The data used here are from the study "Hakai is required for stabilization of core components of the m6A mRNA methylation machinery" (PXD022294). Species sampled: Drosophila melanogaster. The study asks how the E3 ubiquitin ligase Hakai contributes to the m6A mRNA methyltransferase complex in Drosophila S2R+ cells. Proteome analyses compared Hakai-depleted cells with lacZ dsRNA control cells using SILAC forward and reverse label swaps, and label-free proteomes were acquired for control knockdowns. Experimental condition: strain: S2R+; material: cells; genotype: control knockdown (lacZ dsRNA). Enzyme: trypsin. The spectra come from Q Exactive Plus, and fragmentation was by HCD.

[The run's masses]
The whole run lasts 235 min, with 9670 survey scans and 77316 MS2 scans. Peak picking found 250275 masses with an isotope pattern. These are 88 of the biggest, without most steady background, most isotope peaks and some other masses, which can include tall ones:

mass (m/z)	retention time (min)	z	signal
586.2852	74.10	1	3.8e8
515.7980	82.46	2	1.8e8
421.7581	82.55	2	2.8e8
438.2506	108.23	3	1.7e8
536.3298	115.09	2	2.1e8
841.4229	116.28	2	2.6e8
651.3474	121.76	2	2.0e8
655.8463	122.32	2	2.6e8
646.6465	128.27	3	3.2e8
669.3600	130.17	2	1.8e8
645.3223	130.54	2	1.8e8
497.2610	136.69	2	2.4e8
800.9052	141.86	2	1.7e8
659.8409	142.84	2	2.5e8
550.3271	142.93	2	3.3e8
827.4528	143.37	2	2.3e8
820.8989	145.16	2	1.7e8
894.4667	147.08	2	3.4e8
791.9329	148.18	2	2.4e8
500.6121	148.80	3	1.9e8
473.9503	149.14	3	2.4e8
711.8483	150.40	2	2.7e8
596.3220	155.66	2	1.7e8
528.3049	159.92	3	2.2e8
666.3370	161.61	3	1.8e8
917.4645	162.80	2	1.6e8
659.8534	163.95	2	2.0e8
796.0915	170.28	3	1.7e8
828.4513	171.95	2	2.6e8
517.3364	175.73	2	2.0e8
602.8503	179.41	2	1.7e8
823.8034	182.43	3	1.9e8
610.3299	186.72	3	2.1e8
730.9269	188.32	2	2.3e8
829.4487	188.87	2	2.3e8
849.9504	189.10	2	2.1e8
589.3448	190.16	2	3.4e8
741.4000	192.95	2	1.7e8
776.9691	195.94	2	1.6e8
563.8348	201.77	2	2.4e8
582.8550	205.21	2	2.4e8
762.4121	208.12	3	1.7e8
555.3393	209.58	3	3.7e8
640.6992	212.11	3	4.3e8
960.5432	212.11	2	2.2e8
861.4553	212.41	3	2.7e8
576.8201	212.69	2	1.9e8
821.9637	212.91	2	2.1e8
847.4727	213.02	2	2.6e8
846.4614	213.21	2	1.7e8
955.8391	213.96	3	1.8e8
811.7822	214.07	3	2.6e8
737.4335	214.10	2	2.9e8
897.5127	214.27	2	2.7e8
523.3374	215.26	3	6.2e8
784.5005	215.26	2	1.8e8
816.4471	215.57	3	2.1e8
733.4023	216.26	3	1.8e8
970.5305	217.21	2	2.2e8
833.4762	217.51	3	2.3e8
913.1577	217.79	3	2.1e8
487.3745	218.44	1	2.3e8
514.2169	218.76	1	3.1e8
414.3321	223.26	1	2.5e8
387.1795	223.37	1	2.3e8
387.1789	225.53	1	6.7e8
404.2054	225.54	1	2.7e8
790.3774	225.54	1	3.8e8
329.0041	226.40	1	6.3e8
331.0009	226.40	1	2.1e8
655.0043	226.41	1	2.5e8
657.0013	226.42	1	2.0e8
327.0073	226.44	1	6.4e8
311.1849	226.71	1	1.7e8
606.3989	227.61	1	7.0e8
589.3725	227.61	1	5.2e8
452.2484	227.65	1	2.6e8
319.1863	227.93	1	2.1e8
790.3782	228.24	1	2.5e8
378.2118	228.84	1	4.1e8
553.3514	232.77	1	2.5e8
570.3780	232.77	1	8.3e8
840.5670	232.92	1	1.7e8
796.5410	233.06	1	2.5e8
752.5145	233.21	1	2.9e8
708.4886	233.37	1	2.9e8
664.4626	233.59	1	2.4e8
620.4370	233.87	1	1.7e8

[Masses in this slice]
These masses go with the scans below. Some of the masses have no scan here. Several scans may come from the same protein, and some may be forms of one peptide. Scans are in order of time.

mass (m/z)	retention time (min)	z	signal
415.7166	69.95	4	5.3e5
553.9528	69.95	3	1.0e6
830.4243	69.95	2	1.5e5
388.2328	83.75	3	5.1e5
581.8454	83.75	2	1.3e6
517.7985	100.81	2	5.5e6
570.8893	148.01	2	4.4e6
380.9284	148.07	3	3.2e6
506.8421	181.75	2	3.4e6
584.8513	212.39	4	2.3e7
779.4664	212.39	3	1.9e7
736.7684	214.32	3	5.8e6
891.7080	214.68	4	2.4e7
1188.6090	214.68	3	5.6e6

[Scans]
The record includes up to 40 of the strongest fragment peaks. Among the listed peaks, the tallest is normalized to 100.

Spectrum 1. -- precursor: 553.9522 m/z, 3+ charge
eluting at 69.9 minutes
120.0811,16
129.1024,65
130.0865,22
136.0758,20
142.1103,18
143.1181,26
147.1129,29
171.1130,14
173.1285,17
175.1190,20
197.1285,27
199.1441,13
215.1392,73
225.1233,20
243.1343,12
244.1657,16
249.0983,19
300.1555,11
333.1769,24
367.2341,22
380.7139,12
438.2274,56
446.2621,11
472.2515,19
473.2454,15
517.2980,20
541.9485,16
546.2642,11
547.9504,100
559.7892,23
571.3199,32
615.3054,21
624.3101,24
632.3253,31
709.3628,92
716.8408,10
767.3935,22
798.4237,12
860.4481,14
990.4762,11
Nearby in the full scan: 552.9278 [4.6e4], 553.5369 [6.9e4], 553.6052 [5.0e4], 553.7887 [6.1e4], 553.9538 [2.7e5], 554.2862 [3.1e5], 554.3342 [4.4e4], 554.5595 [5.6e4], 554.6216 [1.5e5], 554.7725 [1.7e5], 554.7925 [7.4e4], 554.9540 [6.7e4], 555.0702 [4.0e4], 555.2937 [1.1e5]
Explained peaks: 147.1129 (y1 +K) | 333.1769 (y3 +GE) | 446.2621 (y4 +I) | 517.2980 (y5 +A) | 632.3253 (y6 +D) | 380.7139 (y7²⁺ +K) | 438.2274 (y8²⁺ +D) | 990.4762 (y9 +D) | 559.7892 (y10²⁺ +K) | 624.3101 (y11²⁺ +E) | 709.3628 (y13²⁺ +GI) | 473.2454 (y13³⁺) | 243.1343 (b2 +EL) | 300.1555 (b3 +G) | 129.1024 (y1-H2O) | 130.0865 (y1-NH3) | 225.1233 (b2-H2O) | 767.3935 (b7-H2O) | 215.1392 (a2) | 547.9504 (p-H2O³⁺) | 143.1181 (internal LG-CO) | 171.1130 (internal LG)
Candidate: ELGIEKDDKDAIGEK
Match probability: 99%

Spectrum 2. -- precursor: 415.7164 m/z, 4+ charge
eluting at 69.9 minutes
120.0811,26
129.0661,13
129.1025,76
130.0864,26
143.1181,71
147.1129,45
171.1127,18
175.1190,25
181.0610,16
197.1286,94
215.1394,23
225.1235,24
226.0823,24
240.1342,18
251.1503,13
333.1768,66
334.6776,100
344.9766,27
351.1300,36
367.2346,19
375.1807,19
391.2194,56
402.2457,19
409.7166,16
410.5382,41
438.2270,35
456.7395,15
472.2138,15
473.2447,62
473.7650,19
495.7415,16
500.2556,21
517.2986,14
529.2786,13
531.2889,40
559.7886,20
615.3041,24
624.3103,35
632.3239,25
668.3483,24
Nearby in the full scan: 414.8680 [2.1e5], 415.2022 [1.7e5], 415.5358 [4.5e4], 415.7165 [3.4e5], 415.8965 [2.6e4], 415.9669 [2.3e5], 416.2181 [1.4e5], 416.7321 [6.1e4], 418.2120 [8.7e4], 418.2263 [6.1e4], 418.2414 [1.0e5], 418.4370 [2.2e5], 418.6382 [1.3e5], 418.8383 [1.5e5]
The same neutral mass as scan 1, at another charge and at about the same time. The peaks in common include scan 1's y1, y3, y5, y6, y8²⁺, y10²⁺, y11²⁺ and y13³⁺.
Explained peaks: 147.1129 (y1 +K) | 333.1768 (y3 +GE) | 517.2986 (y5 +AI) | 632.3239 (y6 +D) | 438.2270 (y8²⁺ +DK) | 495.7415 (y9²⁺ +D) | 559.7886 (y10²⁺ +K) | 624.3103 (y11²⁺ +E) | 473.2447 (y13³⁺ +GI) | 129.1025 (y1-H2O) | 130.0864 (y1-NH3) | 615.3041 (y6-NH3) | 225.1235 (b2-H2O) | 215.1394 (a2)
Candidate: ELGIEKDDKDAIGEK
Match probability: 99%

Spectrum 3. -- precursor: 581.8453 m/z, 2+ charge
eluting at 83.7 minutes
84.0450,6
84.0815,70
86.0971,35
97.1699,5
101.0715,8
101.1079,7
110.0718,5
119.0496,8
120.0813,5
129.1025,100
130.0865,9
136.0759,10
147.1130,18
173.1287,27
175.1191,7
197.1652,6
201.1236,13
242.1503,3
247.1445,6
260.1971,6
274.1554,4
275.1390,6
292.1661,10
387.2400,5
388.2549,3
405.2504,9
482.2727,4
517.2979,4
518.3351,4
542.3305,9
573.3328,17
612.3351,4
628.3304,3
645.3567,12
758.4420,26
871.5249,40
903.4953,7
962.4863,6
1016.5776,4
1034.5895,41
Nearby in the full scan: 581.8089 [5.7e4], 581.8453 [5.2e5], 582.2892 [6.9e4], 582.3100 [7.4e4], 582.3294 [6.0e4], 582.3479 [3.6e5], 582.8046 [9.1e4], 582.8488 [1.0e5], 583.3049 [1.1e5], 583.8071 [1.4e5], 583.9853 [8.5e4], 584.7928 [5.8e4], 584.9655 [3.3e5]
Explained peaks: 147.1130 (y1 +K) | 260.1971 (y2 +L) | 388.2549 (y3 +Q) | 517.2979 (y4 +E) | 645.3567 (y5 +Q) | 758.4420 (y6 +L) | 871.5249 (y7 +I) | 1034.5895 (y8 +Y) | 292.1661 (b2 +KY) | 405.2504 (b3 +I) | 518.3351 (b4 +L) | 903.4953 (b7 +QEQ) | 1016.5776 (b8 +L) | 129.1025 (y1-H2O) | 130.0865 (y1-NH3) | 628.3304 (y5-NH3) | 274.1554 (b2-H2O) | 275.1390 (b2-NH3) | 387.2400 (b3-H2O) | 101.1079 (a1) | 573.3328 (p-NH3²⁺) | 242.1503 (internal LQ) | 84.0450 (immonium E-H2O) | 84.0815 (immonium K-NH3) | 86.0971 (immonium L/I) | 101.0715 (immonium Q) | 136.0759 (immonium Y)
Candidate: KYILQEQLK
Match probability: 99%

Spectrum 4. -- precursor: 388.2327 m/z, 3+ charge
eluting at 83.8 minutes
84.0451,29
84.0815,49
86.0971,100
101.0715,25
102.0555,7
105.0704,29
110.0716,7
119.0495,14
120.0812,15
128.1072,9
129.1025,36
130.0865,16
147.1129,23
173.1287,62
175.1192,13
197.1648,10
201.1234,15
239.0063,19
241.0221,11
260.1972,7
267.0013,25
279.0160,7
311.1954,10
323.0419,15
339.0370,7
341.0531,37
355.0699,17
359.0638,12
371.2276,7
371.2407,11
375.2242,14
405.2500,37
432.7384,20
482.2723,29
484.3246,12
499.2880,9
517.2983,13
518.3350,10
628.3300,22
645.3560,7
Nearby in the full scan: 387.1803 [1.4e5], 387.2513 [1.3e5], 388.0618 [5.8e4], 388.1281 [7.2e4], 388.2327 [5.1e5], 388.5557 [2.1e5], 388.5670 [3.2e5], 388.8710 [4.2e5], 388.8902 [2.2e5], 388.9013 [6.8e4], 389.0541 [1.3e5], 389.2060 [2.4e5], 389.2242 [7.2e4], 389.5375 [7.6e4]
The same neutral mass as scan 3, in a different charge state and at about the same time. Recurring here: that scan's b3, b4, y1, y2, y4 and y5.
Explained peaks: 147.1129 (y1 +K) | 260.1972 (y2 +L) | 517.2983 (y4 +EQ) | 645.3560 (y5 +Q) | 405.2500 (b3 +KYI) | 518.3350 (b4 +L) | 129.1025 (y1-H2O) | 130.0865 (y1-NH3) | 371.2276 (y3-NH3) | 499.2880 (y4-H2O) | 628.3300 (y5-NH3) | 84.0451 (immonium E-H2O) | 84.0815 (immonium K-NH3) | 86.0971 (immonium L/I) | 101.0715 (immonium Q) | 102.0555 (immonium E)
Candidate: KYILQEQLK
Match probability: 99%

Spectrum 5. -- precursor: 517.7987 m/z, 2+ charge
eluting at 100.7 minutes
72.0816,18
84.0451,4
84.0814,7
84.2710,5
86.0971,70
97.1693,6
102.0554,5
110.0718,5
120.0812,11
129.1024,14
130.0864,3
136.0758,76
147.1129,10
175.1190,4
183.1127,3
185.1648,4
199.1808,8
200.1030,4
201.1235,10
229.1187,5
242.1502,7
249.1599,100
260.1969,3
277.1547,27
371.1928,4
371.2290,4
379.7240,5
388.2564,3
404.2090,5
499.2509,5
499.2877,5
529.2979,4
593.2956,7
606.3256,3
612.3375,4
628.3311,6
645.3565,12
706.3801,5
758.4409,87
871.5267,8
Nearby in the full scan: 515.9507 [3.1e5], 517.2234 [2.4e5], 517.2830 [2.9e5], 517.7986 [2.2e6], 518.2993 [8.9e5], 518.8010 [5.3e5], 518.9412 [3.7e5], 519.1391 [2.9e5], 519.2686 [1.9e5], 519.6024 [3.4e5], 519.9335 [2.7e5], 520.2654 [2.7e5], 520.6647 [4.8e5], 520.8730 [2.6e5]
Compared with scan 3, the neutral mass is about 128.09 Da lighter. Recurring here: that scan's y1, y2, y3, y5, y6 and y7. Shifted by that mass: that scan's b3 to 277.1547 (b2 here).
Explained peaks: 147.1129 (y1 +K) | 260.1969 (y2 +L) | 388.2564 (y3 +Q) | 645.3565 (y5 +QE) | 758.4409 (y6 +L) | 379.7240 (y6²⁺) | 871.5267 (y7 +I) | 277.1547 (b2 +YI) | 129.1024 (y1-H2O) | 130.0864 (y1-NH3) | 371.2290 (y3-NH3) | 499.2877 (y4-H2O) | 628.3311 (y5-NH3) | 249.1599 (a2) | 242.1502 (internal LQ) | 371.1928 (internal LQE) | 499.2509 (internal LQEQ) | 84.0451 (immonium E-H2O) | 84.0814 (immonium K-NH3) | 86.0971 (immonium L/I) | 102.0554 (immonium E) | 136.0758 (immonium Y)
Candidate: YILQEQLK
Match probability: 99%

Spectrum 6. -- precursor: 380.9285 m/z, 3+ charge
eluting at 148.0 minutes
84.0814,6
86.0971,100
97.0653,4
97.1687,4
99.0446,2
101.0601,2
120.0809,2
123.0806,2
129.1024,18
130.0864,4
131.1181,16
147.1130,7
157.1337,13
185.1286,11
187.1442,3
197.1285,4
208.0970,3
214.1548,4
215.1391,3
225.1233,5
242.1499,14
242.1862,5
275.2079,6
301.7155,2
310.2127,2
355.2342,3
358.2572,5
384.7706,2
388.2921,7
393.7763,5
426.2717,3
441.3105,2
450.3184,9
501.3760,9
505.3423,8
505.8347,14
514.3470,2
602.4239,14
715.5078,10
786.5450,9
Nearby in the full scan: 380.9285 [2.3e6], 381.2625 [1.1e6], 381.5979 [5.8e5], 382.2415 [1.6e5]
Explained peaks: 147.1130 (y1 +K) | 275.2079 (y2 +K) | 388.2921 (y3 +L) | 501.3760 (y4 +L) | 602.4239 (y5 +T) | 301.7155 (y5²⁺) | 715.5078 (y6 +L) | 358.2572 (y6²⁺) | 786.5450 (y7 +A) | 393.7763 (y7²⁺) | 450.3184 (y8²⁺ +L) | 514.3470 (y9²⁺ +Q) | 242.1499 (b2 +LQ) | 355.2342 (b3 +L) | 426.2717 (b4 +A) | 129.1024 (y1-H2O) | 130.0864 (y1-NH3) | 384.7706 (y7-H2O²⁺) | 441.3105 (y8-H2O²⁺) | 505.3423 (y9-H2O²⁺) | 505.8347 (y9-NH3²⁺) | 225.1233 (b2-NH3) | 214.1548 (a2) | 157.1337 (internal LA-CO) | 185.1286 (internal LA) | 187.1442 (internal LT-CO) | 197.1285 (internal LT-H2O) | 215.1391 (internal LT) | 242.1862 (internal LK) | 84.0814 (immonium K-NH3) | 86.0971 (immonium L/I)
Candidate: LQLALTLLKK
Match probability: 99%

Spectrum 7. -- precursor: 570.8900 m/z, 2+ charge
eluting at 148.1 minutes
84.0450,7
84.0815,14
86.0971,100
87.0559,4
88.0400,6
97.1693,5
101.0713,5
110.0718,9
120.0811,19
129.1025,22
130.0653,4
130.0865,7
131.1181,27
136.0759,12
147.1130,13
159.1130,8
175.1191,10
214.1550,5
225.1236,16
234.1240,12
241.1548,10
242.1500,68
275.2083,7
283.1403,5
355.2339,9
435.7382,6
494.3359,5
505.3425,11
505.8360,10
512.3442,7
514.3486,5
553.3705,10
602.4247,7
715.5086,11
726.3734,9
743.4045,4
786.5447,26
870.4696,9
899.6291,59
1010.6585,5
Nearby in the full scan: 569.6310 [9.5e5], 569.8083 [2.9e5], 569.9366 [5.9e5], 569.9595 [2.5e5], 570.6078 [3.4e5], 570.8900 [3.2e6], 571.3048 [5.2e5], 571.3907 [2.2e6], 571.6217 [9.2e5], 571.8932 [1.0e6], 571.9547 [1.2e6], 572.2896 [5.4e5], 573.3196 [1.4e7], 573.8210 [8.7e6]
The same neutral mass as scan 6, in a different charge state and at about the same time. Recurring here: scan 6's b2, b3, y1, y2, y5, y6, y7 and y9²⁺.
Explained peaks: 147.1130 (y1 +K) | 275.2083 (y2 +K) | 602.4247 (y5 +TLL) | 715.5086 (y6 +L) | 786.5447 (y7 +A) | 899.6291 (y8 +L) | 514.3486 (y9²⁺ +Q) | 242.1500 (b2 +LQ) | 355.2339 (b3 +L) | 129.1025 (y1-H2O) | 130.0865 (y1-NH3) | 1010.6585 (y9-NH3) | 505.3425 (y9-H2O²⁺) | 505.8360 (y9-NH3²⁺) | 225.1236 (b2-NH3) | 214.1550 (a2) | 84.0450 (immonium Q-NH3) | 84.0815 (immonium K-NH3) | 86.0971 (immonium L/I) | 101.0713 (immonium Q)
Candidate: LQLALTLLKK
Match probability: 99%

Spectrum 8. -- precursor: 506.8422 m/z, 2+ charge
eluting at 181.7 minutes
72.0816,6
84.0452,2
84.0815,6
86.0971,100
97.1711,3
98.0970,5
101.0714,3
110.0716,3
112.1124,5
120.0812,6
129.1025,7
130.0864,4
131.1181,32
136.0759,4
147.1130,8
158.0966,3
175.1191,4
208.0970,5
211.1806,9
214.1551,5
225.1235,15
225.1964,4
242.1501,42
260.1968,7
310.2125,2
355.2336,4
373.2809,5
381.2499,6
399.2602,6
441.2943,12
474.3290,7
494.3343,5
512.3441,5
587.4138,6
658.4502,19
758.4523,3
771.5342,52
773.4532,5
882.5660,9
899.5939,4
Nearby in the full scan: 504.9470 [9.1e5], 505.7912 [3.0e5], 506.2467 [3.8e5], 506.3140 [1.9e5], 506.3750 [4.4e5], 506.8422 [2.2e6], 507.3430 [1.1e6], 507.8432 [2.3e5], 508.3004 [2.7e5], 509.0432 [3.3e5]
Against scan 6, the neutral mass is about 128.09 Da lighter. Shared peaks include scan 6's b2, b3 and y1. Shifted by that mass: scan 6's y3 to 260.1968 (y2 here), y4 to 373.2809 (y3 here), y5 to 474.3290 (y4 here), y6 to 587.4138 (y5 here), y7 to 658.4502 (y6 here).
Explained peaks: 147.1130 (y1 +K) | 260.1968 (y2 +L) | 373.2809 (y3 +L) | 474.3290 (y4 +T) | 587.4138 (y5 +L) | 658.4502 (y6 +A) | 771.5342 (y7 +L) | 899.5939 (y8 +Q) | 242.1501 (b2 +LQ) | 355.2336 (b3 +L) | 129.1025 (y1-H2O) | 130.0864 (y1-NH3) | 882.5660 (y8-NH3) | 441.2943 (y8-H2O²⁺) | 225.1235 (b2-NH3) | 214.1551 (a2) | 399.2602 (internal LALT) | 84.0452 (immonium Q-NH3) | 84.0815 (immonium K-NH3) | 86.0971 (immonium L/I) | 101.0714 (immonium Q)
Candidate: LQLALTLLK
Match probability: 99%

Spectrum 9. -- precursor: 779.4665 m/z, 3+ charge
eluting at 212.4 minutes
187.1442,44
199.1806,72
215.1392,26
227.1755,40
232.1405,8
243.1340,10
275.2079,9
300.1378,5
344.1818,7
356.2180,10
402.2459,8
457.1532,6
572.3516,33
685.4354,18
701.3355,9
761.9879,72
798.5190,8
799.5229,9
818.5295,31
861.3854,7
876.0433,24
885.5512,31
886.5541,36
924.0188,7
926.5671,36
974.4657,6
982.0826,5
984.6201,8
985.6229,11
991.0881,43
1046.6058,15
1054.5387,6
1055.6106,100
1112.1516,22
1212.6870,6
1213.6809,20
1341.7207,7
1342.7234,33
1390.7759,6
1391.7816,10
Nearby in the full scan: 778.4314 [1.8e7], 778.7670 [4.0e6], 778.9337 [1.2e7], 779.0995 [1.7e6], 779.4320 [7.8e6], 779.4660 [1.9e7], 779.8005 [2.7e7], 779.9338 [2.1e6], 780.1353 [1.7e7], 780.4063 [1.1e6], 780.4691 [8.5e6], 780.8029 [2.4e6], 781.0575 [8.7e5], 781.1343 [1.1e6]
Explained peaks: 275.2079 (y2 +KK) | 761.9879 (y13²⁺) | 818.5295 (y14²⁺ +I) | 876.0433 (y15²⁺ +D) | 926.5671 (y16²⁺ +T) | 991.0881 (y17²⁺ +E) | 1055.6106 (y18²⁺ +E) | 1112.1516 (y19²⁺ +L) | 227.1755 (b2 +IL) | 356.2180 (b3 +E) | 701.3355 (b6 +ETD) | 982.0826 (y17-H2O²⁺) | 1046.6058 (y18-H2O²⁺) | 199.1806 (a2) | 187.1442 (internal LT-CO) | 215.1392 (internal LT) | 243.1340 (internal LE)
Candidate: ILEETDIPERLQLALTLLKK
Match probability: 90%

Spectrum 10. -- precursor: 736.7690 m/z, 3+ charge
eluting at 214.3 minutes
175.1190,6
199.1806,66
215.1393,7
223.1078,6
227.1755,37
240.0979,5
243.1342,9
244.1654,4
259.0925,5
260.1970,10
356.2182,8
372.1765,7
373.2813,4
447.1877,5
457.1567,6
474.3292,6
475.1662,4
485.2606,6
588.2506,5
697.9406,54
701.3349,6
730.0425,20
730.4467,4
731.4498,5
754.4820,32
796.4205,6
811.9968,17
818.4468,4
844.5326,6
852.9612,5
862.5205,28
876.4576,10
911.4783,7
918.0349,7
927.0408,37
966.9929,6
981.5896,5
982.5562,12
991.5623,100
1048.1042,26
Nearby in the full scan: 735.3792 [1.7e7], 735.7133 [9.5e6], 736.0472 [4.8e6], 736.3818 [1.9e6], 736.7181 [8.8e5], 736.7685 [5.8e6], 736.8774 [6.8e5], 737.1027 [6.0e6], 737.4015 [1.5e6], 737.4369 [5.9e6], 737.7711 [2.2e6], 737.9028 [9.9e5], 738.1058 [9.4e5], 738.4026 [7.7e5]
Compared with scan 9, the neutral mass is about 128.09 Da lighter. Shared peaks include scan 9's b2, b3 and b6. Shifted by that mass, divided by the ion's charge: scan 9's y13²⁺ to 697.9406 (y12²⁺ here), y14²⁺ to 754.4820 (y13²⁺ here), y15²⁺ to 811.9968 (y14²⁺ here), y16²⁺ to 862.5205 (y15²⁺ here), y17²⁺ to 927.0408 (y16²⁺ here).
Explained peaks: 260.1970 (y2 +LK) | 373.2813 (y3 +L) | 474.3292 (y4 +T) | 697.9406 (y12²⁺) | 754.4820 (y13²⁺ +I) | 811.9968 (y14²⁺ +D) | 862.5205 (y15²⁺ +T) | 927.0408 (y16²⁺ +E) | 991.5623 (y17²⁺ +E) | 1048.1042 (y18²⁺ +L) | 227.1755 (b2 +IL) | 356.2182 (b3 +E) | 485.2606 (b4 +E) | 701.3349 (b6 +TD) | 911.4783 (b8 +IP) | 918.0349 (y16-H2O²⁺) | 982.5562 (y17-H2O²⁺) | 199.1806 (a2) | 215.1393 (internal LT) | 243.1342 (internal LE) | 259.0925 (internal EE) | 372.1765 (internal LEE) | 475.1662 (internal EETD)
Candidate: ILEETDIPERLQLALTLLK
Match probability: 99%

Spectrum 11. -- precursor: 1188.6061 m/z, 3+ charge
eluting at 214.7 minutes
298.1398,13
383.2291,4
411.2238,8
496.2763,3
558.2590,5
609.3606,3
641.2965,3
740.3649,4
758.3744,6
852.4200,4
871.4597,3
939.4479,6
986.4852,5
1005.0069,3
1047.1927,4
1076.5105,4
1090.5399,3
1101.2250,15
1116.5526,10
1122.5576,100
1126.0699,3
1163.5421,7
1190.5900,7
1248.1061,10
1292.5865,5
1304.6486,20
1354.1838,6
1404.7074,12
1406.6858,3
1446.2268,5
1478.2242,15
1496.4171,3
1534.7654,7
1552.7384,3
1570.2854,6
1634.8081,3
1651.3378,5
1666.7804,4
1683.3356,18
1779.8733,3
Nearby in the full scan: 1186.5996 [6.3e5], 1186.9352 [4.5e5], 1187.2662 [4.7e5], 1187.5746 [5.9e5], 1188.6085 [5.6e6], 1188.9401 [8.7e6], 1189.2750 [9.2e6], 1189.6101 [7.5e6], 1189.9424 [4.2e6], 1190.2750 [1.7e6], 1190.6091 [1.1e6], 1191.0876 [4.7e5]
Explained peaks: 852.4200 (y7) | 939.4479 (y8 +S) | 1076.5105 (y9 +H) | 1163.5421 (y10 +S) | 1292.5865 (y11 +E) | 1552.7384 (y13 +FL) | 1666.7804 (y14 +N) | 1779.8733 (y15 +L) | 1005.0069 (y17²⁺ +TK) | 1126.0699 (y19²⁺ +EL) | 1190.5900 (y20²⁺ +E) | 1248.1061 (y21²⁺ +D) | 1304.6486 (y22²⁺ +I) | 1354.1838 (y23²⁺ +V) | 1404.7074 (y24²⁺ +T) | 1478.2242 (y25²⁺ +M[+15.9949]) | 1534.7654 (y26²⁺ +I) | 1570.2854 (y27²⁺ +A) | 1634.8081 (y28²⁺ +E) | 1683.3356 (y29²⁺ +P) | 1122.5576 (y29³⁺) | 496.2763 (b5) | 609.3606 (b6 +I) | 1446.2268 (y25-CH4SO²⁺) | 1651.3378 (y29-CH4SO²⁺) | 298.1398 (internal PEA) | 411.2238 (internal PEAI) | 558.2590 (internal PEAIM[+15.9949])
Candidate: VVPEAIM[+15.9949]TVIDEELTKLNFLESHSSEFNVTR
Match probability: 99%

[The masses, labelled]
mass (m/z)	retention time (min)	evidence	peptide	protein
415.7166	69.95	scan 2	ELGIEKDDKDAIGEK	Lon
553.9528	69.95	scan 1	ELGIEKDDKDAIGEK	Lon
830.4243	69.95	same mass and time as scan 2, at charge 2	ELGIEKDDKDAIGEK	Lon
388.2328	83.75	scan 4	KYILQEQLK	Lon
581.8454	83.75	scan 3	KYILQEQLK	Lon
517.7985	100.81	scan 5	YILQEQLK	Lon
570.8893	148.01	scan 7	LQLALTLLKK	Lon
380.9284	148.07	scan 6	LQLALTLLKK	Lon
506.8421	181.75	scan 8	LQLALTLLK	Lon
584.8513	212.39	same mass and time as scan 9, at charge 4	ILEETDIPERLQLALTLLKK	Lon
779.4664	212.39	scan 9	ILEETDIPERLQLALTLLKK	Lon
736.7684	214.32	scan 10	ILEETDIPERLQLALTLLK	Lon
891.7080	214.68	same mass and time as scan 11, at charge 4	VVPEAIM[+15.9949]TVIDEELTKLNFLESHSSEFNVTR	Lon
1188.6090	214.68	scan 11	VVPEAIM[+15.9949]TVIDEELTKLNFLESHSSEFNVTR	Lon

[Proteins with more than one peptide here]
- Scans 1, 2, 3, 4, 5, 6, 7, 8, 9, 10 and 11: 8 peptides of Lon protease homolog, mitochondrial (Lon, Q7KUT2). These scans cover residues 390-409, 434-442, 447-461 and 470-500 of its 1024 residues.